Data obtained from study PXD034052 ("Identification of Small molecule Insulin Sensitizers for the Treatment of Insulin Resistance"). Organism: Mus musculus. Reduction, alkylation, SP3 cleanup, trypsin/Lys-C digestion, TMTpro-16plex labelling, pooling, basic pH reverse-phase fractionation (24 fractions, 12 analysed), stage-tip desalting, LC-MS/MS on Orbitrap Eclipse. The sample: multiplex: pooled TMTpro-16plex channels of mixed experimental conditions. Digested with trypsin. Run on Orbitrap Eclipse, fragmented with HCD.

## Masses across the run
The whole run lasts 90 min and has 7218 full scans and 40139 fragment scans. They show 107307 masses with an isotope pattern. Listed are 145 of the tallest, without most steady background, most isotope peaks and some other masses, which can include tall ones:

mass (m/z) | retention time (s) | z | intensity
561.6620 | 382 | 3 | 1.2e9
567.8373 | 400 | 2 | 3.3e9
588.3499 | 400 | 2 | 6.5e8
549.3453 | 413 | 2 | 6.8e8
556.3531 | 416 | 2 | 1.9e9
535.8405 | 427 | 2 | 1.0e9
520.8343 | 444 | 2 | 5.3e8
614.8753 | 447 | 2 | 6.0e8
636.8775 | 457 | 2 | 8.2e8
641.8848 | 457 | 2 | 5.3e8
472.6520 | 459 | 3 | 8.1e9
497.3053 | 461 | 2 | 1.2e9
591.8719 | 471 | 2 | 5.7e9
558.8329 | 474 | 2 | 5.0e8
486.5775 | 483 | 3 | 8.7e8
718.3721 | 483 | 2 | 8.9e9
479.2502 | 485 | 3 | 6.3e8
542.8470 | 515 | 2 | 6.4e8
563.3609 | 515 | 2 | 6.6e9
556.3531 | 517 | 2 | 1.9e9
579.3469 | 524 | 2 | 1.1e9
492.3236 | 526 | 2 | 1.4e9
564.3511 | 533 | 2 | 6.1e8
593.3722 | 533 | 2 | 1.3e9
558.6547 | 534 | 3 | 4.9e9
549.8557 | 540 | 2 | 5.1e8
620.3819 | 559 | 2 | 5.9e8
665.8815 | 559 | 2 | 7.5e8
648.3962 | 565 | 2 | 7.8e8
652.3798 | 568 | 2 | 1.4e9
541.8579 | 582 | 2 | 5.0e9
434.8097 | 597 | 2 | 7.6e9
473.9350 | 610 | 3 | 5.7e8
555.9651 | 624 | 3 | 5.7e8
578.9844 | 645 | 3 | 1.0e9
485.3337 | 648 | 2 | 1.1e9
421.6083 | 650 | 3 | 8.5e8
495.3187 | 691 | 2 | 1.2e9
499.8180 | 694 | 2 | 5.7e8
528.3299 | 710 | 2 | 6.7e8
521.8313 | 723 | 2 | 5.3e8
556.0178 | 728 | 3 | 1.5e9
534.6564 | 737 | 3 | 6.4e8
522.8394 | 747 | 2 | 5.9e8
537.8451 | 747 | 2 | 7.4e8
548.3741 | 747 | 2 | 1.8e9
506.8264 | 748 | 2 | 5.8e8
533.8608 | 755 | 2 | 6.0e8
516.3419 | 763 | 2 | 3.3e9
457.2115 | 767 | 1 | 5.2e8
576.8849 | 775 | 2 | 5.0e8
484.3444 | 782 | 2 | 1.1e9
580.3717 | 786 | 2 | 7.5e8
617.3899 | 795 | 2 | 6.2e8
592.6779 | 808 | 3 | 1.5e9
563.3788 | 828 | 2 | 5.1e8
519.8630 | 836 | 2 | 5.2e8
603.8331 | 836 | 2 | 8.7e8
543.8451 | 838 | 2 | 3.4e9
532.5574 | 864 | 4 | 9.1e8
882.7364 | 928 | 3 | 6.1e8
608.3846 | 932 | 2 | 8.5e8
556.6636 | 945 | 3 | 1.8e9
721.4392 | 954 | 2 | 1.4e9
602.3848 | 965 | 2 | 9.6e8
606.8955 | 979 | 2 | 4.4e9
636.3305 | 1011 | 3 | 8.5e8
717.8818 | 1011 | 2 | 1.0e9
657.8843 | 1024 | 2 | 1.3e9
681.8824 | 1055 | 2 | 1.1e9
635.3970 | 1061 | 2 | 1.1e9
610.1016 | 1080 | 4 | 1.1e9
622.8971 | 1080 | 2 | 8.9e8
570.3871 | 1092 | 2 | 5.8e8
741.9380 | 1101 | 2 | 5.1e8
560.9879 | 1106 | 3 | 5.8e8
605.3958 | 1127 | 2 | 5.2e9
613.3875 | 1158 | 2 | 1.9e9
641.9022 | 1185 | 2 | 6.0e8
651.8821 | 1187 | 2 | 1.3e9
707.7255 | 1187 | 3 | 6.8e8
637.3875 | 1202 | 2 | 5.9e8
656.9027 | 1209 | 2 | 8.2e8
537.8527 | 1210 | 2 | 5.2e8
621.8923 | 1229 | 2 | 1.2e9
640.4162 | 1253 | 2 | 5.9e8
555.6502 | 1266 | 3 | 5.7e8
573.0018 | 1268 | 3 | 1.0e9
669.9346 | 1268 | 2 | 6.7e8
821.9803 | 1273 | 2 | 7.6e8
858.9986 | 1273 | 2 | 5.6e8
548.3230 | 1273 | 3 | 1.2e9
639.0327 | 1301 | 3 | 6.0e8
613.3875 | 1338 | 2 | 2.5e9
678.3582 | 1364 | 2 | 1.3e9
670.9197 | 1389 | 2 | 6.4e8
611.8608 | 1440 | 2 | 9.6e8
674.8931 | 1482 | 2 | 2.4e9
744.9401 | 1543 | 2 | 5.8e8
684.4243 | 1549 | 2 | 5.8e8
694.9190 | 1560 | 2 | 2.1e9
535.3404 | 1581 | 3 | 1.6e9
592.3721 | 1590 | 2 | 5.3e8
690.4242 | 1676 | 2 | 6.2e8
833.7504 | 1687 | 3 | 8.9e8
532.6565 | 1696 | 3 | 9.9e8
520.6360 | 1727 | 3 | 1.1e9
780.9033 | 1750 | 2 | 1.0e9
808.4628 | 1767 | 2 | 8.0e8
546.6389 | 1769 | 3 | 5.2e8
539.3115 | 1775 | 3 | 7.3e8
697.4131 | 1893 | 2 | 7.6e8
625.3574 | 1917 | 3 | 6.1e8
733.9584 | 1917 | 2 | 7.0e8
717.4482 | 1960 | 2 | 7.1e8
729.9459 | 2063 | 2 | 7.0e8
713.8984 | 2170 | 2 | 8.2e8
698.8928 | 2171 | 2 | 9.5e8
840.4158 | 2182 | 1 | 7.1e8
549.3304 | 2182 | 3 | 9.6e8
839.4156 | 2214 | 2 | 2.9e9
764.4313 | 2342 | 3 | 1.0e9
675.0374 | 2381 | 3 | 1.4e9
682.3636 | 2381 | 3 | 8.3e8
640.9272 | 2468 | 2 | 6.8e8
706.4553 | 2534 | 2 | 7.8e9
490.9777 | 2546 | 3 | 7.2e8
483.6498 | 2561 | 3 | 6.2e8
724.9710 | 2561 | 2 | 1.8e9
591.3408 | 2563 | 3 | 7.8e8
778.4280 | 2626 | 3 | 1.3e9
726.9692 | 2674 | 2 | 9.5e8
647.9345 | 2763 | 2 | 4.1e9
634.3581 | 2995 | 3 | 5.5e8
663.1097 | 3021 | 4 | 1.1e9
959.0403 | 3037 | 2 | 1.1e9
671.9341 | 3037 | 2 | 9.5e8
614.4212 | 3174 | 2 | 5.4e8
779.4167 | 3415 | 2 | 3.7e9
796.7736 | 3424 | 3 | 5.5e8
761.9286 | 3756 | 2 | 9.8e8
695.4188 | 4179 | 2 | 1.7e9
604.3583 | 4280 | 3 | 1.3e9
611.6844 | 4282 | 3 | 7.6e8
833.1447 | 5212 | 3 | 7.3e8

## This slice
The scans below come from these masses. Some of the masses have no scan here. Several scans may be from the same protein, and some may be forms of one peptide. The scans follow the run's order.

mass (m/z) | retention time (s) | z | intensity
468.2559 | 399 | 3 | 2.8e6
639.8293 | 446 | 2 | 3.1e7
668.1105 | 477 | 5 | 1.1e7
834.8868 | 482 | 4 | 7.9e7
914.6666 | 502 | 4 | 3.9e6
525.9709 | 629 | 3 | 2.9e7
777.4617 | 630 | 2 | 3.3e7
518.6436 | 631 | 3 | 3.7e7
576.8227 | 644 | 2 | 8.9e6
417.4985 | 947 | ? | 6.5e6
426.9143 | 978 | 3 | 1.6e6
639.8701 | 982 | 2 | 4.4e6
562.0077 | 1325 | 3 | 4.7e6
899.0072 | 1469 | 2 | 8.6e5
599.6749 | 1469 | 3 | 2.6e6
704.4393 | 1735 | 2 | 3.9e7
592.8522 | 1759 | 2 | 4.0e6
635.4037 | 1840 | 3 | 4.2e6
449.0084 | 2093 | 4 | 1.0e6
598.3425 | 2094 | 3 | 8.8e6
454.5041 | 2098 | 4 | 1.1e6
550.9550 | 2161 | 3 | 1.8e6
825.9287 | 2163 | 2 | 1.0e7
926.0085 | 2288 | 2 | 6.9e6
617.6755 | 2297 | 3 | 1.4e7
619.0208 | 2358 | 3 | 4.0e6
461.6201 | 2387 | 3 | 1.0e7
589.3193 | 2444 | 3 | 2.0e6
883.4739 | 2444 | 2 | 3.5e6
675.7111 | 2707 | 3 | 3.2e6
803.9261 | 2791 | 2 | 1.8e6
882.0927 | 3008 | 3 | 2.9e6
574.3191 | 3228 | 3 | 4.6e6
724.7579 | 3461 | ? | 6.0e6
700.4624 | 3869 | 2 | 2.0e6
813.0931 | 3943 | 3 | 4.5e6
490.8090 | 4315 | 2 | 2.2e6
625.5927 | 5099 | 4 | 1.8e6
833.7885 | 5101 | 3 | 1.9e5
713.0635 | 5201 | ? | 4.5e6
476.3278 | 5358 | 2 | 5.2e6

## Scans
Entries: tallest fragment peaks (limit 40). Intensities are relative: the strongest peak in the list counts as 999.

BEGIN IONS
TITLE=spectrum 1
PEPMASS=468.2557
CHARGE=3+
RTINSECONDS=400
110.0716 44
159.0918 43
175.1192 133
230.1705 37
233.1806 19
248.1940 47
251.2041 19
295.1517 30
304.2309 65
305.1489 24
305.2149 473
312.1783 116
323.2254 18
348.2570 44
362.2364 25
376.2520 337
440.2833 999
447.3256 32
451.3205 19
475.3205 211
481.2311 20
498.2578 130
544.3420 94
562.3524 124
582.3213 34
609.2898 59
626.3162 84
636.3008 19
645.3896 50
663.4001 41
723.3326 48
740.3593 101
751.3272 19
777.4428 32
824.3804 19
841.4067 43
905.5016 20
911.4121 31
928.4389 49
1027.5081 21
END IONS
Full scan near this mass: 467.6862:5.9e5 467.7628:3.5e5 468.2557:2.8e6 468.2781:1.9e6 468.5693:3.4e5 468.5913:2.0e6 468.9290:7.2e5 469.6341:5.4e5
Candidate sequences:
1) [+304.2071]-AVSTNQWHR, very high, 99%
Explained peaks: imm(H) = 110.07; imm(W) = 159.09; y(1) = 175.12; y(2)-NH3 = 295.15; y(4)-NH3++ = 305.15; intact tag = 305.21; y(2) = 312.18; a(1) = 348.26; b(1) = 376.25; a(2) = 447.33; b(2) = 475.32; y(3)-NH3 = 481.23; y(3) = 498.26; b(3)-H2O = 544.34; b(3) = 562.35; y(4)-NH3 = 609.29; y(4) = 626.32; b(4)-H2O = 645.39; b(4) = 663.40; y(5)-NH3 = 723.33; y(5) = 740.36; b(5) = 777.44; y(6)-NH3 = 824.38; y(6) = 841.41; b(6) = 905.50; y(7)-NH3 = 911.41; y(7) = 928.44; y(8) = 1027.51

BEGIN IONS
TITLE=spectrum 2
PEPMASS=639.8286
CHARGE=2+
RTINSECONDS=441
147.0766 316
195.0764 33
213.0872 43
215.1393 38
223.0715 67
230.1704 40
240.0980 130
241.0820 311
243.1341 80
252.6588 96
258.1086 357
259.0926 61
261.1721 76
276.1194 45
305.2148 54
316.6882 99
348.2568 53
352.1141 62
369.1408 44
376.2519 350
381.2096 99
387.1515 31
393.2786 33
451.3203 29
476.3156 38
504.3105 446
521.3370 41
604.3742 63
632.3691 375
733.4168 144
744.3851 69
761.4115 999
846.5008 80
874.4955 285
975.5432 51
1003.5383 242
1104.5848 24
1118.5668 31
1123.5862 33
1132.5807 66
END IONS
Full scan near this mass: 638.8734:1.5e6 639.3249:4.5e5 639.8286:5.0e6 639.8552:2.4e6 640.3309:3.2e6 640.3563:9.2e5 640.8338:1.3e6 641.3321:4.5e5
Candidate sequences:
1) [+304.2071]-AQQELEEQ, very high, 99%
Explained peaks: y(1) = 147.08; int(EL-CO) = 215.14; int(EL) = 243.13; y(2)-H2O = 258.11; y(2)-NH3 = 259.09; y(2) = 276.12; intact tag = 305.21; a(1) = 348.26; b(1) = 376.25; y(3)-H2O = 387.15; a(2) = 476.32; b(2) = 504.31; a(3) = 604.37; b(3) = 632.37; a(4) = 733.42; b(4)-NH3 = 744.39; b(4) = 761.41; a(5) = 846.50; b(5) = 874.50; a(6) = 975.54; b(6) = 1003.54; a(7) = 1104.58; b(7) = 1132.58

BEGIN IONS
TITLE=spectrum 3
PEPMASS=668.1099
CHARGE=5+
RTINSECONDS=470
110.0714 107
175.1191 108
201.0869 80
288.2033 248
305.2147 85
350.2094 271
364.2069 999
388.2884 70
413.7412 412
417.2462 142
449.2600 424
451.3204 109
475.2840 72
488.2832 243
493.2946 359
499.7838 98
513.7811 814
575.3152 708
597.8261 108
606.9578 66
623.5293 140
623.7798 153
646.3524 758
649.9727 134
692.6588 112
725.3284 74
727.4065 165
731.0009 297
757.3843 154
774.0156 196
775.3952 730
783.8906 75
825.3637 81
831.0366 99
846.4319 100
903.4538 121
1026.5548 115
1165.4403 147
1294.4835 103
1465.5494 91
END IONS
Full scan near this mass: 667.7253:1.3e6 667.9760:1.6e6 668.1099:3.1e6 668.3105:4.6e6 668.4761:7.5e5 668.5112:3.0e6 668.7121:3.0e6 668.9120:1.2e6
Candidate sequences:
1) [+304.2071]-STPHVAEPAENEHDEQDENGAEASAELR, very high, 99%
Explained peaks: imm(H) = 110.07; y(1) = 175.12; int(AE) = 201.09; y(2) = 288.20; intact tag = 305.21; b(4)++ = 364.21; b(5)++ = 413.74; y(3) = 417.25; b(6)++ = 449.26; b(2)-H2O = 475.28; y(4) = 488.28; b(2) = 493.29; b(7)++ = 513.78; y(5) = 575.32; b(9)++ = 597.83; b(14)+++ = 606.96; y(6) = 646.35; b(15)+++ = 649.97; b(16)+++ = 692.66; b(4) = 727.41; b(17)+++ = 731.00; y(7)-H2O = 757.38; b(18)+++ = 774.02; y(7) = 775.40; b(12)++ = 783.89; b(20)+++ = 831.04; y(8) = 846.43; y(9) = 903.45; b(7) = 1026.55

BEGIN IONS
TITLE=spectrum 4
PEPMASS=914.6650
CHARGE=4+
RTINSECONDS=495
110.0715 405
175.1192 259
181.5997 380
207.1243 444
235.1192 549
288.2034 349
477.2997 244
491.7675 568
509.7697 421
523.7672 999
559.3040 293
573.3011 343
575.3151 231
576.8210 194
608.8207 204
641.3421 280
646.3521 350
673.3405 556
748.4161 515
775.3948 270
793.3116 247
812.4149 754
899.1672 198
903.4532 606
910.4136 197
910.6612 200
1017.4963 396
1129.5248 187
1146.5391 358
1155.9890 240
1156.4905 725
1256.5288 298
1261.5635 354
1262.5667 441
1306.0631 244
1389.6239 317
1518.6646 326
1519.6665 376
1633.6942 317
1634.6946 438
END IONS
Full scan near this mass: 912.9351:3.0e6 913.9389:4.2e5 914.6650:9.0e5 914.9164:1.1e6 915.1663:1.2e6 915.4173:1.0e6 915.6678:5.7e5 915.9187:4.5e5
Compared with scan 3, the neutral mass is about 319.12 Da heavier. Recurring here: scan 3's y(1), y(2), y(5), y(6), y(7) and y(9). Moved by the same mass, divided by the ion's charge: that scan's b(2) to 812.41 (b(5) here), b(4)++ to 523.77 (b(7)++ here), b(5)++ to 573.30 (b(8)++ here), b(6)++ to 608.82 (b(9)++ here), b(7)++ to 673.34 (b(10)++ here).
Candidate sequences:
1) [+304.2071]-TAM[+15.9949]STPHVAEPAENEHDEQDENGAEASAELR, very high, 99%
Explained peaks: imm(H) = 110.07; y(1) = 175.12; int(PH-CO) = 207.12; int(PH) = 235.12; y(2) = 288.20; b(2) = 477.30; b(7)++ = 523.77; b(8)++ = 573.30; y(5) = 575.32; b(9)++ = 608.82; y(6) = 646.35; b(10)++ = 673.34; b(5)-CH4SO = 748.42; y(7) = 775.39; b(5) = 812.41; y(9) = 903.45; parent-NH3++++ = 910.41; parent-NH3++++ iso1 = 910.66; y(10) = 1017.50; y(11) = 1146.54; y(21)++ = 1155.99; y(12) = 1261.56; y(12) iso1 = 1262.57; y(13) = 1389.62; y(14) = 1518.66; y(14) iso1 = 1519.67; y(15) = 1633.69; y(15) iso1 = 1634.69

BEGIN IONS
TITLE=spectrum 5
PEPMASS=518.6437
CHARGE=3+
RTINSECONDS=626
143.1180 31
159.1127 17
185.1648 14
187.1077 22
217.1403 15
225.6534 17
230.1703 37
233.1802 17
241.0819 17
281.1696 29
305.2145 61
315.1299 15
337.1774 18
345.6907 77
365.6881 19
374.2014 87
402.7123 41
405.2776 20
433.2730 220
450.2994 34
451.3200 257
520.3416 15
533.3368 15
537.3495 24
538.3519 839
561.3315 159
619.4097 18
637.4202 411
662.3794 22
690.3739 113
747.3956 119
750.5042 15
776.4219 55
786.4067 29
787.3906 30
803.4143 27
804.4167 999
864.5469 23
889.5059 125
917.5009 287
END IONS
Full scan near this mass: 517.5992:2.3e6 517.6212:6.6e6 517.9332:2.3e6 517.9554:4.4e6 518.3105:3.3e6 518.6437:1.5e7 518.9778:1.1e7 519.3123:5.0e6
Candidate sequences:
1) [+304.2071]-QQEGGIVSK[+304.2071], very high, 99%
Explained peaks: int(VS-CO) = 159.11; int(VS) = 187.11; intact tag = 305.21; int(QEG) = 315.13; a(1) = 405.28; b(1) = 433.27; y(1) = 451.32; y(2)-H2O = 520.34; a(2) = 533.34; y(2) = 538.35; b(2) = 561.33; y(3)-H2O = 619.41; y(3) = 637.42; a(3) = 662.38; b(3) = 690.37; b(4) = 747.40; y(4) = 750.50; a(5) = 776.42; b(5)-H2O = 786.41; b(5)-NH3 = 787.39; b(5) = 804.42; y(6) = 864.55; a(6) = 889.51; b(6) = 917.50

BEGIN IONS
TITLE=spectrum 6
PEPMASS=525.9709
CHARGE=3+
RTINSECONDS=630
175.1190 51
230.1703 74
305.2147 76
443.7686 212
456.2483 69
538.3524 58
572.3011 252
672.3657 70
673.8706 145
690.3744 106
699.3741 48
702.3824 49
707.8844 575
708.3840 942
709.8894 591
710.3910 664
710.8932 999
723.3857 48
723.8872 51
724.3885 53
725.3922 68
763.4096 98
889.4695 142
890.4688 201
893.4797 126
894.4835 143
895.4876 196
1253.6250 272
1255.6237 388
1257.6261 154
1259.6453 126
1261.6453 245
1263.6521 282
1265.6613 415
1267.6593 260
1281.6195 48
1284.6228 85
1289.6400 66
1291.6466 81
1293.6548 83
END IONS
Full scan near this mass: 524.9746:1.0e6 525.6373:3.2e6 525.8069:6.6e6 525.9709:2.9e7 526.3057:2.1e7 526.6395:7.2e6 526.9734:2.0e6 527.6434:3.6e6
Candidate sequences: no peptide assigned

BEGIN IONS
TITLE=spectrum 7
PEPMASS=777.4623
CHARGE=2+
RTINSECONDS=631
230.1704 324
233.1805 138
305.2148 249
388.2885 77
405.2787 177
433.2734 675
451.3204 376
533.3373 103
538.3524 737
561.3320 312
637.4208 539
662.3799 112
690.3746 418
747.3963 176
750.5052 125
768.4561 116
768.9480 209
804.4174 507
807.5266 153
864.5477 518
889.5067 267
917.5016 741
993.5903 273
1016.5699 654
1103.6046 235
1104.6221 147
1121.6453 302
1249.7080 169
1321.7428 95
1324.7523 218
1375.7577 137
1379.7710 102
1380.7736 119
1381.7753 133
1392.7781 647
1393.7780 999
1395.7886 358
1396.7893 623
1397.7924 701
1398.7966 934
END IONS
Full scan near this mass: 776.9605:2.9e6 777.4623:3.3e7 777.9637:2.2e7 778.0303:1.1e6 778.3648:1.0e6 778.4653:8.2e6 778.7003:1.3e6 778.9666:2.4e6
Same neutral mass as scan 5, in a different charge state and at about the same time. The peaks in common include that scan's b(4), b(5), b(6), y(1), y(2), y(3), y(4) and y(6).
Candidate sequences:
1) [+304.2071]-QQEGGIVSK[+304.2071], very high, 99%
Explained peaks: intact tag = 305.21; a(1) = 405.28; b(1) = 433.27; y(1) = 451.32; a(2) = 533.34; y(2) = 538.35; b(2) = 561.33; y(3) = 637.42; a(3) = 662.38; b(3) = 690.37; b(4) = 747.40; y(4) = 750.51; parent-H2O++ = 768.46; parent-NH3++ = 768.95; b(5) = 804.42; y(5) = 807.53; y(6) = 864.55; a(6) = 889.51; b(6) = 917.50; y(7) = 993.59; b(7) = 1016.57; b(8) = 1103.60; y(8)-NH3 = 1104.62; y(8) = 1121.65

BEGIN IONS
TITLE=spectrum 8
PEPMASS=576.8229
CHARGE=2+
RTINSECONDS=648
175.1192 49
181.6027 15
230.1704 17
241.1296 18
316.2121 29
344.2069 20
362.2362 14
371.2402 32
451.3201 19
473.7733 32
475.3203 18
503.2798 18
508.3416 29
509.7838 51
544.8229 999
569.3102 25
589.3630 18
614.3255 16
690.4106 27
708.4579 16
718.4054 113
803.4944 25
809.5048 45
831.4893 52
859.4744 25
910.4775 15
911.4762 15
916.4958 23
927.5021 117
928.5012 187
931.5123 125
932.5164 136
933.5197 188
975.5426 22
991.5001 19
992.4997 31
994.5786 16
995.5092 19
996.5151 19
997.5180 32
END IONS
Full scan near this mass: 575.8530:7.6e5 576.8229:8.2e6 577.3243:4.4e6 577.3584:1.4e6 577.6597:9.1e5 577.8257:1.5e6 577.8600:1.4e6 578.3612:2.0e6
Candidate sequences:
1) [+304.2071]-GLGGELM[+15.9949]R, high, 90%
Explained peaks: y(1) = 175.12; b(1) = 362.24; y(3)-CH4SO = 371.24; b(2) = 475.32; parent-CH4SO++ = 544.82; b(4) = 589.36; y(6)-CH4SO = 614.33; a(5) = 690.41; b(5) = 718.41; a(6) = 803.49; b(6) = 831.49

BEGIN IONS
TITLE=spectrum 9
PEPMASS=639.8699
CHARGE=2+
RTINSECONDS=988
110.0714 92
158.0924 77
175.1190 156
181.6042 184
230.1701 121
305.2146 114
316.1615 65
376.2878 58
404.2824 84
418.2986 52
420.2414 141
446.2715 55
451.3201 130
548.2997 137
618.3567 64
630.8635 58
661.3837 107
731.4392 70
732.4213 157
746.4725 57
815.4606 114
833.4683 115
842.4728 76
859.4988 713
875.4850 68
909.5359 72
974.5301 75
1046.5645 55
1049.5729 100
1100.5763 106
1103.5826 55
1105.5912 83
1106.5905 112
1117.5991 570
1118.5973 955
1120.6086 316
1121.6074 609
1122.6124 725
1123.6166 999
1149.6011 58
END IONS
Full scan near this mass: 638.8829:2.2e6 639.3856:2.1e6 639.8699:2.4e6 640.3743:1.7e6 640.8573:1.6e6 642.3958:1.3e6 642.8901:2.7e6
Candidate sequences:
1) [+304.2071]-DQLATLTGR, very high, 99%
Explained peaks: y(1)-NH3 = 158.09; y(1) = 175.12; intact tag = 305.21; y(3)-NH3 = 316.16; b(1) = 420.24; y(4) = 446.27; b(2) = 548.30; y(6) = 618.36; parent-H2O++ = 630.86; b(3) = 661.38; y(7) = 731.44; b(4) = 732.42; b(5)-H2O = 815.46; b(5) = 833.47; y(8)-NH3 = 842.47; y(8) = 859.50

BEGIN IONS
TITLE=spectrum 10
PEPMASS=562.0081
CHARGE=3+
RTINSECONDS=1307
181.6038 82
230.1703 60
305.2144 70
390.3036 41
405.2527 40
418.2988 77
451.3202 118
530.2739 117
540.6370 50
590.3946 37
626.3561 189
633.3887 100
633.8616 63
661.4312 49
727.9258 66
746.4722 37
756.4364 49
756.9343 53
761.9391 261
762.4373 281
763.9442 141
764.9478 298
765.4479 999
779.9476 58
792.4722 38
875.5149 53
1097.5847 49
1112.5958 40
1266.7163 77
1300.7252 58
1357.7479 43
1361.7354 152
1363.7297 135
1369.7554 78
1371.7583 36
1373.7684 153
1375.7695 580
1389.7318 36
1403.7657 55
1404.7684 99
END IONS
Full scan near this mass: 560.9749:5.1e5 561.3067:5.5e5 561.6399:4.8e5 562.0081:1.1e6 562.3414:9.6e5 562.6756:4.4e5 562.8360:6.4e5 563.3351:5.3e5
Candidate sequences:
1) [+304.2071]-ISQLEMARK[+304.2071], high, 90%
Explained peaks: intact tag = 305.21; a(1) = 390.30; y(4)++ = 405.25; b(1) = 418.30; y(1) = 451.32; y(2)-NH3 = 590.39; b(3) = 633.39; y(8)++ = 633.86; y(3)-NH3 = 661.43; b(4) = 746.47; y(4)-NH3 = 792.47; b(5) = 875.51; y(8) = 1266.72

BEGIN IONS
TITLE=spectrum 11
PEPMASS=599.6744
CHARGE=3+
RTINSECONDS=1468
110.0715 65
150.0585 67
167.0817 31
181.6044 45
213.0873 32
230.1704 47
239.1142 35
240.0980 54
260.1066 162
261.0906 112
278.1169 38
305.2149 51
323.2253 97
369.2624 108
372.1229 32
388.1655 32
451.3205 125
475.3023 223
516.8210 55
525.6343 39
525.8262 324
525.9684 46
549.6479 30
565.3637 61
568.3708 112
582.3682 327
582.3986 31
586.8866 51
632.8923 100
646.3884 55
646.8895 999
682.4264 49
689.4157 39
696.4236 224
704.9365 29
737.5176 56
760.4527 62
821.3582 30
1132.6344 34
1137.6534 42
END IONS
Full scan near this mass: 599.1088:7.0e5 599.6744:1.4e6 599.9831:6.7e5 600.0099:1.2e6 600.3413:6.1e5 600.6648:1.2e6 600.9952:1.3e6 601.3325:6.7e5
Candidate sequences:
1) [+304.2071]-K[+304.2071]PDTIEVQQM, very high, 99%
Explained peaks: y(1) = 150.06; int(PD) = 213.09; y(2)-H2O = 260.11; y(2)-NH3 = 261.09; y(2) = 278.12; intact tag = 305.21; b(1)++ = 369.26; y(3)-H2O = 388.17; b(3)++ = 475.30; b(4)-H2O++ = 516.82; b(4)++ = 525.83; b(5)++ = 582.37; b(6)++ = 646.89; b(7)++ = 696.42; b(1) = 737.52; b(8)++ = 760.45

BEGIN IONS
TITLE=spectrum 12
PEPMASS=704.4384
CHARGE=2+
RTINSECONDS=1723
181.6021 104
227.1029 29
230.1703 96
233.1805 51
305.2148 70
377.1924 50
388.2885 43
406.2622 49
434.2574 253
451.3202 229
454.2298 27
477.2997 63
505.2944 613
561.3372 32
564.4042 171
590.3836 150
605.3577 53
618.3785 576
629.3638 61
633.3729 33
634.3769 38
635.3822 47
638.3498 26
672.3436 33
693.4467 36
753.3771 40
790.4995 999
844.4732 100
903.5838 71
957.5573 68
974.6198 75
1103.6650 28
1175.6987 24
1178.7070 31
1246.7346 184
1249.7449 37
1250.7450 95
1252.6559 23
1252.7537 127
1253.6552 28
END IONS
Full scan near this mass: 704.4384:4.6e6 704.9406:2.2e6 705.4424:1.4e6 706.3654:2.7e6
Candidate sequences:
1) [+304.2071]-EAIPELK[+304.2071], very high, 98%
Explained peaks: int(PE) = 227.10; intact tag = 305.21; a(1) = 406.26; b(1) = 434.26; y(1) = 451.32; a(2) = 477.30; b(2) = 505.29; y(2) = 564.40; a(3) = 590.38; b(3) = 618.38; y(3) = 693.45; y(4) = 790.50; b(5) = 844.47; y(5) = 903.58; b(6) = 957.56; y(6) = 974.62

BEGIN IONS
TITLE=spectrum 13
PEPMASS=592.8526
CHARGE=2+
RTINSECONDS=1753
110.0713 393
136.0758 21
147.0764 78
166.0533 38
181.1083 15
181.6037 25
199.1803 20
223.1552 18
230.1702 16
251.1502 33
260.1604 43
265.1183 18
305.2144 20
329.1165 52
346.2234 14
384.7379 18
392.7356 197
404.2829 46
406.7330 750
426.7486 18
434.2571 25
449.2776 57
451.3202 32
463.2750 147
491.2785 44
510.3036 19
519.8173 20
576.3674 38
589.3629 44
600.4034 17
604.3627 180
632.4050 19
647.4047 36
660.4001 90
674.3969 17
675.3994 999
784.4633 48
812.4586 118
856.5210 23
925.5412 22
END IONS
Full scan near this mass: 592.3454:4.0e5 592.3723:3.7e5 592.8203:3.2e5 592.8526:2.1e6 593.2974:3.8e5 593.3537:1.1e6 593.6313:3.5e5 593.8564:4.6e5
Candidate sequences:
1) [+304.2071]-EGLAHLIQ, very high, 99%
Explained peaks: imm(H) = 110.07; y(1) = 147.08; int(HL-CO) = 223.16; int(HL) = 251.15; y(2) = 260.16; intact tag = 305.21; b(5)++ = 406.73; b(1) = 434.26; b(6)++ = 463.28; b(2) = 491.28; y(4) = 510.30; b(7)++ = 519.82; a(3) = 576.37; b(3) = 604.36; a(4) = 647.40; b(4) = 675.40; a(5) = 784.46; b(5) = 812.46; b(6) = 925.54

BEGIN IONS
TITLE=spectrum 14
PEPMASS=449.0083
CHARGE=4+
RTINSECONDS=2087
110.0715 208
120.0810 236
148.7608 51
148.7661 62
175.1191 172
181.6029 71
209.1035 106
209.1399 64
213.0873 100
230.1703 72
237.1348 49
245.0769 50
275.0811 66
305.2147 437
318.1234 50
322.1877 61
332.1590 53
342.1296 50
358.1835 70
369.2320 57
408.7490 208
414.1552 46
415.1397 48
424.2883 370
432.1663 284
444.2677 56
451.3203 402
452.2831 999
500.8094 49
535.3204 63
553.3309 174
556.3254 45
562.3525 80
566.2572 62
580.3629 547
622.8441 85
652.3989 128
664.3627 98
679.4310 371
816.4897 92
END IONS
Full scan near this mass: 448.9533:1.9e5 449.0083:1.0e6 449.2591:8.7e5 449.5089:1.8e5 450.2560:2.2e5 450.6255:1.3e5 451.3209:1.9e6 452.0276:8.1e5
Candidate sequences:
1) [+304.2071]-FPDELAHVEK[+304.2071], very high, 99%
Explained peaks: imm(H) = 110.07; imm(F) = 120.08; int(AH) = 209.10; int(HV-CO) = 209.14; int(PD) = 213.09; int(HV) = 237.13; int(DE) = 245.08; intact tag = 305.21; int(LAH) = 322.19; int(PDE) = 342.13; y(4)++ = 408.75; a(1) = 424.29; y(5)++ = 444.27; y(1) = 451.32; b(1) = 452.28; y(6)++ = 500.81; y(7)-H2O++ = 556.33; y(2)-H2O = 562.35; y(2) = 580.36; y(8)++ = 622.84; b(3) = 664.36; y(3) = 679.43; y(4) = 816.49

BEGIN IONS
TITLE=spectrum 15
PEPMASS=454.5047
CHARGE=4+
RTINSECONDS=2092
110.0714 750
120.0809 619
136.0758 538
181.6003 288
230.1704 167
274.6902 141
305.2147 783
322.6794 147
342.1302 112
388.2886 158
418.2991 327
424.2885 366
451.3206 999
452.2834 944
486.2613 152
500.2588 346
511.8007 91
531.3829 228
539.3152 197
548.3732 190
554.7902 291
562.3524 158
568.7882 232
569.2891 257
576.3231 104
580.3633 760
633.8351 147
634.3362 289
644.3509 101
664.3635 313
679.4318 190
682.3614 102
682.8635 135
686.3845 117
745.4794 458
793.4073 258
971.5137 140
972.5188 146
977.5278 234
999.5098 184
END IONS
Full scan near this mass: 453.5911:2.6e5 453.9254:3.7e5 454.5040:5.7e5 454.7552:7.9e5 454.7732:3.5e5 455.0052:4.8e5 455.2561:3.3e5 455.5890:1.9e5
Candidate sequences: not identified

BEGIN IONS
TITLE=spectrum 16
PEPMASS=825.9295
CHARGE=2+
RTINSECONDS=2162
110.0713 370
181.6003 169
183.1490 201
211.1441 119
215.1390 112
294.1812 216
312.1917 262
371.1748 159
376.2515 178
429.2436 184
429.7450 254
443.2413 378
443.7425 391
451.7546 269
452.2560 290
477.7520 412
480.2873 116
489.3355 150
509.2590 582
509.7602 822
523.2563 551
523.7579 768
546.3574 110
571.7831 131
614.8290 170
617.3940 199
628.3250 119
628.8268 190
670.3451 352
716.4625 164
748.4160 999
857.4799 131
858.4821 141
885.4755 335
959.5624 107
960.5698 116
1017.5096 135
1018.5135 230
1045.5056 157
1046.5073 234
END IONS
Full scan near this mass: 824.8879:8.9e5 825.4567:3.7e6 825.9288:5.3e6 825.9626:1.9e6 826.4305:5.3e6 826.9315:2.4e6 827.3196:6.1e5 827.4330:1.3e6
Candidate sequences:
1) [+304.2071]-ALGSDHC[+57.0215]PITLY, very high, 99%
Explained peaks: imm(H) = 110.07; int(PIT-H2O) = 294.18; int(PIT) = 312.19; int(C[+57.0215]PI) = 371.17; b(1) = 376.25; b(6)++ = 443.24; b(6)++ iso1 = 443.74; b(2) = 489.34; b(7)++ = 523.26; b(3) = 546.36; b(8)++ = 571.78; b(9)++ = 628.33; b(5) = 748.42; a(6) = 857.48; a(6) iso1 = 858.48; b(6) = 885.48; a(7) = 1017.51; b(7) = 1045.51

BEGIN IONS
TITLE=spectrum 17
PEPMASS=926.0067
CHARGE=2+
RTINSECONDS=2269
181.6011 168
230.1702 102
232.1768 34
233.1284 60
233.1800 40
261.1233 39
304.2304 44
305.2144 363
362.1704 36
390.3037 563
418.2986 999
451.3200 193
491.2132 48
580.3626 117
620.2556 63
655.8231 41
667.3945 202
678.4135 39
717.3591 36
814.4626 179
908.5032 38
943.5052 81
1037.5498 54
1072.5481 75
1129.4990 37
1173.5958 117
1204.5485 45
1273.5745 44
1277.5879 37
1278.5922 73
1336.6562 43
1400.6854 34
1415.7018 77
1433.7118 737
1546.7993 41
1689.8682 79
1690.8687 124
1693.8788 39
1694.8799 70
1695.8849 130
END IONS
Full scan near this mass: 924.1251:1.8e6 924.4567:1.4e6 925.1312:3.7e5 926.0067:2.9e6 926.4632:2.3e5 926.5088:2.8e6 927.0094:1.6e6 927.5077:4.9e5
Candidate sequences:
1) [+304.2071]-IPYTEEFSEK[+304.2071], very high, 99%
Explained peaks: int(PY-CO) = 233.13; int(PY) = 261.12; intact tag = 305.21; int(PYT) = 362.17; a(1) = 390.30; b(1) = 418.30; y(1) = 451.32; int(PYTE) = 491.21; y(2) = 580.36; int(PYTEE) = 620.26; y(3) = 667.39; b(3) = 678.41; y(9)++ = 717.36; y(4) = 814.46; b(5) = 908.50; y(5) = 943.51; b(6) = 1037.55; y(6) = 1072.55; y(7) = 1173.60; y(8) = 1336.66; b(9) = 1400.69; y(9)-H2O = 1415.70; y(9) = 1433.71

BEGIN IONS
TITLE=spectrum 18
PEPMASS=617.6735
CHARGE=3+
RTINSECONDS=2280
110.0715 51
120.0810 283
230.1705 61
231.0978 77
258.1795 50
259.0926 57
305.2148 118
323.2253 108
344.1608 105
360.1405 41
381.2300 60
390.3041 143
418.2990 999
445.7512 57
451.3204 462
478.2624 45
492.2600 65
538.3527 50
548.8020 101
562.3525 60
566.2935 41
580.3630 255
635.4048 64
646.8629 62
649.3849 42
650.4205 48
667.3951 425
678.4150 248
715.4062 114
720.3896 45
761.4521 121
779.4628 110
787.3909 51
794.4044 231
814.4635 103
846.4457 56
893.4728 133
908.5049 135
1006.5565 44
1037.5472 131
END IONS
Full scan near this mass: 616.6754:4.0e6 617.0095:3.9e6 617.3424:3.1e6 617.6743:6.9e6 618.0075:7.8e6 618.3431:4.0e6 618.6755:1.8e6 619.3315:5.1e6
Same neutral mass as scan 17, at another charge and at about the same time. The peaks in common include scan 17's b(1), b(3), b(5), b(6), y(1), y(2), y(3) and y(4).
Candidate sequences:
1) [+304.2071]-IPYTEEFSEK[+304.2071], very high, 99%
Explained peaks: imm(F) = 120.08; int(TE) = 231.10; int(EE) = 259.09; intact tag = 305.21; int(TEE) = 360.14; a(1) = 390.30; b(1) = 418.30; y(1) = 451.32; y(2)-H2O = 562.35; y(2) = 580.36; y(3)-H2O = 649.38; a(3) = 650.42; y(3) = 667.40; b(3) = 678.42; b(4)-H2O = 761.45; b(4) = 779.46; y(4) = 814.46; b(5) = 908.50; b(6) = 1037.55

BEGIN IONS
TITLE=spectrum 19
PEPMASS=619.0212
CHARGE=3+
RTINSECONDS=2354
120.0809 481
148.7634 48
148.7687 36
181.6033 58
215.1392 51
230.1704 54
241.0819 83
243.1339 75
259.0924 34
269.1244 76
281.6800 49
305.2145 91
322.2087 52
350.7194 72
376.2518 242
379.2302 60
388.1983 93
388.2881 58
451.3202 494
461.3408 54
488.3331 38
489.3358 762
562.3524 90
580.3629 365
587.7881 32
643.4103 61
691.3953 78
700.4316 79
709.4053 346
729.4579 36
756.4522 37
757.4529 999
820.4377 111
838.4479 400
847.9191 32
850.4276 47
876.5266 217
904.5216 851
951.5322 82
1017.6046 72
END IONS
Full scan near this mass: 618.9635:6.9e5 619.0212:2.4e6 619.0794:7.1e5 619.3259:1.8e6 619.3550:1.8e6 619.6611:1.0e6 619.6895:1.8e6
Candidate sequences:
1) [+304.2071]-ALPGGGFIEEEK[+304.2071], very high, 99%
Explained peaks: imm(F) = 120.08; int(IE-CO) = 215.14; int(EE-H2O) = 241.08; int(IE) = 243.13; int(EE) = 259.09; int(PGGG) = 269.12; y(2)-H2O++ = 281.68; intact tag = 305.21; b(1) = 376.25; y(1) = 451.32; a(2) = 461.34; b(2) = 489.34; y(2)-H2O = 562.35; y(2) = 580.36; b(4) = 643.41; y(3)-H2O = 691.40; b(5) = 700.43; y(3) = 709.41; a(6) = 729.46; b(6) = 757.45; y(4)-H2O = 820.44; y(4) = 838.45; a(7) = 876.53; b(7) = 904.52; y(5) = 951.53; b(8) = 1017.60

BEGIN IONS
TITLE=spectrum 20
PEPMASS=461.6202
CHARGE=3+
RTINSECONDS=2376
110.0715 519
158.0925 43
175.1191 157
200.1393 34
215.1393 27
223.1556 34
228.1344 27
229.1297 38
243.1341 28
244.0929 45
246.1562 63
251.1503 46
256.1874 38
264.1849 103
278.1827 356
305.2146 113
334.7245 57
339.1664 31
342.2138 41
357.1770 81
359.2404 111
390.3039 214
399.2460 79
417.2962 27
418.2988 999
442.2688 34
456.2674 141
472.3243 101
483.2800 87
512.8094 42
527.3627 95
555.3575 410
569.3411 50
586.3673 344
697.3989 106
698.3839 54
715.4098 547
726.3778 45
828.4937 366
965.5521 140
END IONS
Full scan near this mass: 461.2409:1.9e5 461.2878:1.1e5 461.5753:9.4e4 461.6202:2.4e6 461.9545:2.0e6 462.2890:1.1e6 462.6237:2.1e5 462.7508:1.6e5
Candidate sequences:
1) [+304.2071]-IHLENLLAR, very high, 99%
Explained peaks: imm(H) = 110.07; y(1)-NH3 = 158.09; y(1) = 175.12; int(NL-CO) = 200.14; int(LE-CO) = 215.14; int(HL-CO) = 223.16; int(NL) = 228.13; y(2)-NH3 = 229.13; int(LE) = 243.13; int(EN) = 244.09; y(2) = 246.16; int(HL) = 251.15; b(2)++ = 278.18; intact tag = 305.21; b(3)++ = 334.72; int(LEN-H2O) = 339.17; y(3)-NH3 = 342.21; int(LEN) = 357.18; y(3) = 359.24; a(1) = 390.30; b(4)++ = 399.25; b(1) = 418.30; b(5)++ = 456.27; y(4) = 472.32; y(8)++ = 483.28; b(6)++ = 512.81; a(2) = 527.36; b(2) = 555.36; y(5) = 586.37; y(6)-H2O = 697.40; y(6)-NH3 = 698.38; y(6) = 715.41; y(7) = 828.49; y(8) = 965.55

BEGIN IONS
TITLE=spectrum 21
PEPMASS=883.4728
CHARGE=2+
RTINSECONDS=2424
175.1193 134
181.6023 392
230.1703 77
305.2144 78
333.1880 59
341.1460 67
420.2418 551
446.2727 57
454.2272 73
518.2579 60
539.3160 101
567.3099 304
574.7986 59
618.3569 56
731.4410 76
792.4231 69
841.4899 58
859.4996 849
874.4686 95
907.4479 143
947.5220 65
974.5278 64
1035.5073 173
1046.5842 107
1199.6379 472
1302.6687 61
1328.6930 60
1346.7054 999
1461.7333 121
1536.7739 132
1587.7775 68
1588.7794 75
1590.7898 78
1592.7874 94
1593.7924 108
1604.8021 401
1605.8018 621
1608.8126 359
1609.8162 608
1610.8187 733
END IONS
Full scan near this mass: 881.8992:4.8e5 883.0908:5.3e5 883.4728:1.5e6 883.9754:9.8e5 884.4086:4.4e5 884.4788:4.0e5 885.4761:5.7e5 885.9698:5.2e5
Against scan 9, this peptide measures about 487.21 Da heavier. Shared peaks include scan 9's b(1), y(1), y(4), y(6), y(7) and y(8). Shifted by that mass: that scan's b(2) to 1035.51 (b(6) here).
Candidate sequences:
1) [+304.2071]-DFPQDQLATLTGR, very high, 99%
Explained peaks: y(1) = 175.12; intact tag = 305.21; y(3) = 333.19; int(PQD) = 341.15; b(1) = 420.24; y(4) = 446.27; a(2) = 539.32; b(2) = 567.31; y(6) = 618.36; y(7) = 731.44; b(4) = 792.42; y(8)-H2O = 841.49; y(8) = 859.50; parent-H2O++ = 874.47; b(5) = 907.45; y(9) = 974.53; b(6) = 1035.51; y(11) = 1199.64; b(9)-H2O = 1302.67; y(12)-H2O = 1328.69; y(12) = 1346.71

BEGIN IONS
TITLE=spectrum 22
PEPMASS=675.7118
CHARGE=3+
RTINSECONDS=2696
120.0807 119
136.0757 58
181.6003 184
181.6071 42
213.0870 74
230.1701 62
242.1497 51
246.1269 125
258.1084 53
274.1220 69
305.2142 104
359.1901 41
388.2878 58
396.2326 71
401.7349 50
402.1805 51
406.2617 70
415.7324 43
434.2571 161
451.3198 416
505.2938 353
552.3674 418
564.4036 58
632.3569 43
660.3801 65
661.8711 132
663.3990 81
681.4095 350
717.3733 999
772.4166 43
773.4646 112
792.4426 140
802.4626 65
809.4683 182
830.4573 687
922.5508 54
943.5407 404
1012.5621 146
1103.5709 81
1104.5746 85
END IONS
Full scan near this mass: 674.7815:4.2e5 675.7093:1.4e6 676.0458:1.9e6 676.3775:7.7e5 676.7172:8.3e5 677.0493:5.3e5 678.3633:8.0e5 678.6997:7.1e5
Candidate sequences:
1) [+304.2071]-EAPDILC[+57.0215]LQETK[+304.2071], very high, 99%
Explained peaks: int(PD) = 213.09; int(LQ) = 242.15; int(LC[+57.0215]-CO) = 246.13; int(QE) = 258.11; int(LC[+57.0215]) = 274.12; intact tag = 305.21; y(4)-H2O++ = 396.23; int(C[+57.0215]LQ) = 402.18; a(1) = 406.26; b(1) = 434.26; y(1) = 451.32; b(2) = 505.29; y(2) = 552.37; y(3)-H2O = 663.40; y(3) = 681.41; b(4) = 717.37; y(4)-NH3 = 792.44; a(5) = 802.46; y(4) = 809.47; b(5) = 830.46; y(5) = 922.55; b(6) = 943.54; b(7) = 1103.57; b(7) iso1 = 1104.57

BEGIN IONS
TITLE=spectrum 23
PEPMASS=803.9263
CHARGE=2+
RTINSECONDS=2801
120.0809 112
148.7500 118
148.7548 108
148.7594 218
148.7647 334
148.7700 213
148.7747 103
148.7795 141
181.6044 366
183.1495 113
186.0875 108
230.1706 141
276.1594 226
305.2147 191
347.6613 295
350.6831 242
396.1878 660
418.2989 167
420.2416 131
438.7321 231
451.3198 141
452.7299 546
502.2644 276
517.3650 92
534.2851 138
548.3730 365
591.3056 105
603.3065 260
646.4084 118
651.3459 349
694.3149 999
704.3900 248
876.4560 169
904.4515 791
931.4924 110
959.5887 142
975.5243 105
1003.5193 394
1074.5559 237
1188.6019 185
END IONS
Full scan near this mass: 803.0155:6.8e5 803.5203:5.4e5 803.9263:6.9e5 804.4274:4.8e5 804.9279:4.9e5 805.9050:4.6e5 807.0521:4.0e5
Candidate sequences:
1) [+304.2071]-DNC[+57.0215]PLVANLVTS, very high, 99%
Explained peaks: intact tag = 305.21; b(1) = 420.24; b(2) = 534.29; b(3) = 694.31; a(5) = 876.46; b(5) = 904.45; a(6) = 975.52; b(6) = 1003.52; b(7) = 1074.56; b(8) = 1188.60

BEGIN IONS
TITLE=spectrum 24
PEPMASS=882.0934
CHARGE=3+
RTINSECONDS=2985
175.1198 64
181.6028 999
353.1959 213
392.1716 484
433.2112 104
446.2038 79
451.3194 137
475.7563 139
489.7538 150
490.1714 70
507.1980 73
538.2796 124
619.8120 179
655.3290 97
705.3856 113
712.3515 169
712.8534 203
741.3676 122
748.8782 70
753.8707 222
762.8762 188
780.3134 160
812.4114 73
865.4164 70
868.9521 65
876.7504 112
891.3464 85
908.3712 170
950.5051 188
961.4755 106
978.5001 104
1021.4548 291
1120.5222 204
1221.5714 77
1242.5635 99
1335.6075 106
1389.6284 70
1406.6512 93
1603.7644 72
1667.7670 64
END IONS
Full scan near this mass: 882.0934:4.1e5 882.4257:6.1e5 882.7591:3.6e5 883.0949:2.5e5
Candidate sequences:
1) [+304.2071]-REDC[+57.0215]LPYANTVLQC[+57.0215]LDGC[+57.0215]R, very high, 99%
Explained peaks: y(1) = 175.12; b(3)++ = 353.20; y(3) = 392.17; b(4)++ = 433.21; int(PYAN) = 446.20; b(5)++ = 489.75; y(4)-NH3 = 490.17; y(4) = 507.20; b(6)++ = 538.28; b(7)++ = 619.81; b(8)++ = 655.33; b(3) = 705.39; b(9)++ = 712.35; b(9)++ iso1 = 712.85; b(10)-H2O++ = 753.87; b(10)++ = 762.88; y(6) = 780.31; b(11)++ = 812.41; b(4) = 865.42; b(12)++ = 868.95; y(7)-NH3 = 891.35; y(7) = 908.37; a(5) = 950.51; b(5)-NH3 = 961.48; b(5) = 978.50; y(8) = 1021.45; y(9) = 1120.52; y(10) = 1221.57; y(11) = 1335.61; y(12)-NH3 = 1389.63; y(12) = 1406.65

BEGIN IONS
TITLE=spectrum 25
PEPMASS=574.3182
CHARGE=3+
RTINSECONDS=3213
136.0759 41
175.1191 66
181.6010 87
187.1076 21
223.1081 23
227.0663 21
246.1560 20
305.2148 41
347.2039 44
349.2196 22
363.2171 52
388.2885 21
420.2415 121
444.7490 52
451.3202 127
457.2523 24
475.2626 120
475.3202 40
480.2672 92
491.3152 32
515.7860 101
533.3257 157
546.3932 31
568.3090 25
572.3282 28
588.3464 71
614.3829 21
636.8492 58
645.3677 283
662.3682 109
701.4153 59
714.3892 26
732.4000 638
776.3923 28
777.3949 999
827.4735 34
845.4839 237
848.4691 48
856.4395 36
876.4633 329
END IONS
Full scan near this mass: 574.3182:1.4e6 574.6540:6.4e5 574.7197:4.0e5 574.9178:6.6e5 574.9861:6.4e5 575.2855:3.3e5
Candidate sequences:
1) [+304.2071]-DIEDVLSGIQTAR, very high, 99%
Explained peaks: y(1) = 175.12; y(2) = 246.16; intact tag = 305.21; y(3) = 347.20; b(1) = 420.24; y(4)-H2O = 457.25; y(4) = 475.26; b(2) = 533.33; parent-H2O+++ = 568.31; y(5) = 588.35; y(6) = 645.37; b(3) = 662.37; y(7)-H2O = 714.39; y(7) = 732.40; b(4) = 777.39; y(8)-H2O = 827.47; y(8) = 845.48; a(5) = 848.47; b(5) = 876.46

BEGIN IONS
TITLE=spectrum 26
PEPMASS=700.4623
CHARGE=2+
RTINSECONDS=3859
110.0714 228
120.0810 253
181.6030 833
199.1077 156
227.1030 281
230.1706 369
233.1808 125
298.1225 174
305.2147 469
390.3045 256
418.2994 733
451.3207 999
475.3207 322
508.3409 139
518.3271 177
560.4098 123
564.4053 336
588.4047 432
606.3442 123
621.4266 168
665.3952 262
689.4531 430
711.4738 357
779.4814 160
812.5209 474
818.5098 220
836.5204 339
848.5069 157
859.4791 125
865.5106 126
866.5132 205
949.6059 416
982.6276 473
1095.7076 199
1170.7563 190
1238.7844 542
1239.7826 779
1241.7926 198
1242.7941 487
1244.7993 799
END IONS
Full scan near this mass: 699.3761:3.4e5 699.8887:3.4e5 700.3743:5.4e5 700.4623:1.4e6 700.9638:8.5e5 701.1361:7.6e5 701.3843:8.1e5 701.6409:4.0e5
Candidate sequences:
1) [+304.2071]-LGLTFLK[+304.2071], high, 95%
Explained peaks: imm(F) = 120.08; intact tag = 305.21; a(1) = 390.30; b(1) = 418.30; y(1) = 451.32; b(2) = 475.32; a(3) = 560.41; y(2) = 564.41; b(3) = 588.40; b(4) = 689.45; y(3) = 711.47; y(4) = 812.52; b(5)-H2O = 818.51; b(5) = 836.52; b(6) = 949.61; y(6) = 982.63

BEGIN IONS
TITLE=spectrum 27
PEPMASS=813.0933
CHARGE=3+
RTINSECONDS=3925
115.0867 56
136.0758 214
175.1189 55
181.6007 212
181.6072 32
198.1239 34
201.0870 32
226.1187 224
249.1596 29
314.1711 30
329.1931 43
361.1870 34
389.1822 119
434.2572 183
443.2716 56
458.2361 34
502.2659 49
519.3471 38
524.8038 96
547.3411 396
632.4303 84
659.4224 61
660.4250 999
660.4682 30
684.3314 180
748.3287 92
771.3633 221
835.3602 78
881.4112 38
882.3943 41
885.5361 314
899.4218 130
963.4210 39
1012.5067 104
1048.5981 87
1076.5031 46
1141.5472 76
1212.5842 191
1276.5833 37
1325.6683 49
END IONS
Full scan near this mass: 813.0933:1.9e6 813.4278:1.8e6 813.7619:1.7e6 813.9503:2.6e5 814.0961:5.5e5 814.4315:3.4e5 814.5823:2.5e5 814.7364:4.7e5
Candidate sequences:
1) [+304.2071]-ELIPQYLAELQSPEEM[+15.9949]AR, very high, 99%
Explained peaks: imm(Y) = 136.08; y(1) = 175.12; int(PQ-CO) = 198.12; int(AE) = 201.09; int(PQ) = 226.12; int(LAE) = 314.17; y(3)-CH4SO = 329.19; int(PQY) = 389.18; b(1) = 434.26; y(4)-CH4SO = 458.24; int(IPQY) = 502.27; a(2) = 519.35; b(2) = 547.34; a(3) = 632.43; b(3) = 660.43; y(6)-CH4SO = 684.33; y(6) = 748.33; y(7)-CH4SO = 771.36; y(7) = 835.36; b(5) = 885.54; y(8)-CH4SO = 899.42; y(8) = 963.42; y(9)-CH4SO = 1012.51; b(6) = 1048.60; y(9) = 1076.50; y(10)-CH4SO = 1141.55; y(11)-CH4SO = 1212.58; y(11) = 1276.58; y(12)-CH4SO = 1325.67

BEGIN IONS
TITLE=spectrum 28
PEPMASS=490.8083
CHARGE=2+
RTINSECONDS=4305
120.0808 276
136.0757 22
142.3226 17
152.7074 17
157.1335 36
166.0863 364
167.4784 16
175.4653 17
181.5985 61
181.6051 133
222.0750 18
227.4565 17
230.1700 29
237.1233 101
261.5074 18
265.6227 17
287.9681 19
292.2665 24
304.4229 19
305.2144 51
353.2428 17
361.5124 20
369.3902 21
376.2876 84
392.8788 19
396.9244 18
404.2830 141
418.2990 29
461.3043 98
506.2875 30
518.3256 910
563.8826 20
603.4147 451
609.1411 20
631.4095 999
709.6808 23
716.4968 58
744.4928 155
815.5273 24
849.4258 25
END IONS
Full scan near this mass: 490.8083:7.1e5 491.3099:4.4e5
Candidate sequences:
1) [+304.2071]-VGGLLAF, very high, 98%
Explained peaks: imm(F) = 120.08; y(1) = 166.09; y(2) = 237.12; intact tag = 305.21; a(1) = 376.29; b(1) = 404.28; b(2) = 461.30; b(3) = 518.33; a(4) = 603.41; b(4) = 631.41; a(5) = 716.50; b(5) = 744.49; b(6) = 815.53

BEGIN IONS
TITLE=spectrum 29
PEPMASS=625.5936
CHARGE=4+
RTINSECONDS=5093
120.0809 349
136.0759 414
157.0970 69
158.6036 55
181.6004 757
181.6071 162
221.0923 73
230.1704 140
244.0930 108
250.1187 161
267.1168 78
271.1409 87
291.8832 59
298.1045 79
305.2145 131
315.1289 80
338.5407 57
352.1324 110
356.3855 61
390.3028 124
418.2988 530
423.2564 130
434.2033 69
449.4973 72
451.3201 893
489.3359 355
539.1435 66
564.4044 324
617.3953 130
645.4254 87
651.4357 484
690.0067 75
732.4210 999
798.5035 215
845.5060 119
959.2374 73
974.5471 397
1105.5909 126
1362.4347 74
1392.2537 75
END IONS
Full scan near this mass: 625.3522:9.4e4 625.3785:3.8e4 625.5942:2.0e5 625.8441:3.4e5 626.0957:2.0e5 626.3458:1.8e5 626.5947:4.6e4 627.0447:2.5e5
Candidate sequences:
1) [+304.2071]-IAQDLEMYGVNYFSIK[+304.2071], very high, 99%
Explained peaks: imm(F) = 120.08; imm(Y) = 136.08; int(GV) = 157.10; int(YG) = 221.09; int(QD) = 244.09; int(GVN) = 271.14; intact tag = 305.21; int(AQD) = 315.13; int(MYG) = 352.13; a(1) = 390.30; b(1) = 418.30; int(YGVN) = 434.20; y(1) = 451.32; b(2) = 489.34; y(2) = 564.40; b(3) = 617.40; y(3) = 651.44; b(4) = 732.42; y(4) = 798.50; b(5) = 845.51; b(6) = 974.55; b(7) = 1105.59

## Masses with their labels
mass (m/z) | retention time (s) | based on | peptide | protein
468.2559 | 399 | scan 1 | [+304.2071]-AVSTNQWHR | Sec23ip
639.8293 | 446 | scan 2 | [+304.2071]-AQQELEEQ | Msn
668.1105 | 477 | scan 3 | [+304.2071]-STPHVAEPAENEHDEQDENGAEASAELR | Msn
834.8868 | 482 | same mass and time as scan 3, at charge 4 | [+304.2071]-STPHVAEPAENEHDEQDENGAEASAELR | Msn
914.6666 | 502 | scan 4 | [+304.2071]-TAM[+15.9949]STPHVAEPAENEHDEQDENGAEASAELR | Msn
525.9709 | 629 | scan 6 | unknown | -
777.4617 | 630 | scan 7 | [+304.2071]-QQEGGIVSK[+304.2071] | Hspb8
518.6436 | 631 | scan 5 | [+304.2071]-QQEGGIVSK[+304.2071] | Hspb8
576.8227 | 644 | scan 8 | [+304.2071]-GLGGELM[+15.9949]R | Tbcd
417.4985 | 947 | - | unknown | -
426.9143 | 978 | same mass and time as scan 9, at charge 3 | [+304.2071]-DQLATLTGR | Mdh2
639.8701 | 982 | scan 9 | [+304.2071]-DQLATLTGR | Mdh2
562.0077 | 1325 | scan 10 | [+304.2071]-ISQLEMARK[+304.2071] | Msn
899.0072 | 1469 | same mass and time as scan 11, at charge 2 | [+304.2071]-K[+304.2071]PDTIEVQQM | Msn (or a close relative)
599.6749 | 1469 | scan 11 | [+304.2071]-K[+304.2071]PDTIEVQQM | Msn (or a close relative)
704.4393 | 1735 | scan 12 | [+304.2071]-EAIPELK[+304.2071] | Mdh2 (or a close relative)
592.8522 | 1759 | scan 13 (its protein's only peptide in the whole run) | [+304.2071]-EGLAHLIQ | Slc12a4 (rests on one peptide)
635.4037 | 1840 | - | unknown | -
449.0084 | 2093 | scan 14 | [+304.2071]-FPDELAHVEK[+304.2071] | Diaph1
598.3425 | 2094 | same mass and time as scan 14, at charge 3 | [+304.2071]-FPDELAHVEK[+304.2071] | Diaph1
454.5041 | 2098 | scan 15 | unknown | -
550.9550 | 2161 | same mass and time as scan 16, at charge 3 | [+304.2071]-ALGSDHC[+57.0215]PITLY | Apex1
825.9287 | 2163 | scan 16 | [+304.2071]-ALGSDHC[+57.0215]PITLY | Apex1
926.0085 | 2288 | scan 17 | [+304.2071]-IPYTEEFSEK[+304.2071] | Sec23ip
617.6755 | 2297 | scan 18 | [+304.2071]-IPYTEEFSEK[+304.2071] | Sec23ip
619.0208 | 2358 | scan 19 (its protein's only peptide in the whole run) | [+304.2071]-ALPGGGFIEEEK[+304.2071] | Rbm27 (rests on one peptide)
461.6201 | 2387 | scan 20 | [+304.2071]-IHLENLLAR | Smu1
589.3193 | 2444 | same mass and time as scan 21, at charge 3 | [+304.2071]-DFPQDQLATLTGR | Mdh2
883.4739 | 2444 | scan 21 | [+304.2071]-DFPQDQLATLTGR | Mdh2
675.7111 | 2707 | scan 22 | [+304.2071]-EAPDILC[+57.0215]LQETK[+304.2071] | Apex1
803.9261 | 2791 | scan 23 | [+304.2071]-DNC[+57.0215]PLVANLVTS | Pold1
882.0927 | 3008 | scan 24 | [+304.2071]-REDC[+57.0215]LPYANTVLQC[+57.0215]LDGC[+57.0215]R | Tbcd
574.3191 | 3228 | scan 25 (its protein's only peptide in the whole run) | [+304.2071]-DIEDVLSGIQTAR | Micu2 (rests on one peptide)
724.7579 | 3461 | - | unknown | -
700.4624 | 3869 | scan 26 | [+304.2071]-LGLTFLK[+304.2071] | Tbcd (or a close relative)
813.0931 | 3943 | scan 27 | [+304.2071]-ELIPQYLAELQSPEEM[+15.9949]AR | Tbcd
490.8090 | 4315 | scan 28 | [+304.2071]-VGGLLAF | Pold1 (or a close relative)
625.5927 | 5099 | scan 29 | [+304.2071]-IAQDLEMYGVNYFSIK[+304.2071] | Msn
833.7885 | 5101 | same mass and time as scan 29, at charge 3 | [+304.2071]-IAQDLEMYGVNYFSIK[+304.2071] | Msn
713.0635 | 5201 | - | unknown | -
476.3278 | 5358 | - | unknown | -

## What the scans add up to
- Scans 1, 17 and 18: 2 peptides of SEC23-interacting protein (Sec23ip, Q6NZC7). These scans cover residues 352-361 and 369-377 of its 998 residues.
- Scans 2, 3, 4, 10, 11 and 29: 6 peptides of Moesin (Msn, P26041). These scans cover residues 194-209, 296-305, 361-368, 428-436 and 465-495 of its 577 residues. 1 of the peptides could also come from a close relative.
- Scans 8, 24, 26 and 27: 4 peptides of Tubulin-specific chaperone D (Tbcd, Q8BYA0). These scans cover residues 266-284, 304-310, 672-679 and 757-774 of its 1196 residues. 1 of the peptides could also come from a close relative.
- Scans 9, 12 and 21: 3 peptides of Malate dehydrogenase, mitochondrial (Mdh2, P08249). These scans cover residues 217-229 and 318-324 of its 338 residues. 1 of the peptides could also come from a close relative.
- Scans 16 and 22: 2 peptides of DNA repair nuclease/redox regulator APEX1 (Apex1, P28352). These scans cover residues 86-97 and 303-314 of its 317 residues.
- Scans 23 and 28: 2 peptides of DNA polymerase delta catalytic subunit (Pold1, P52431). These scans cover residues 833-844 and 997-1003 of its 1105 residues. 1 of the peptides could also come from a close relative.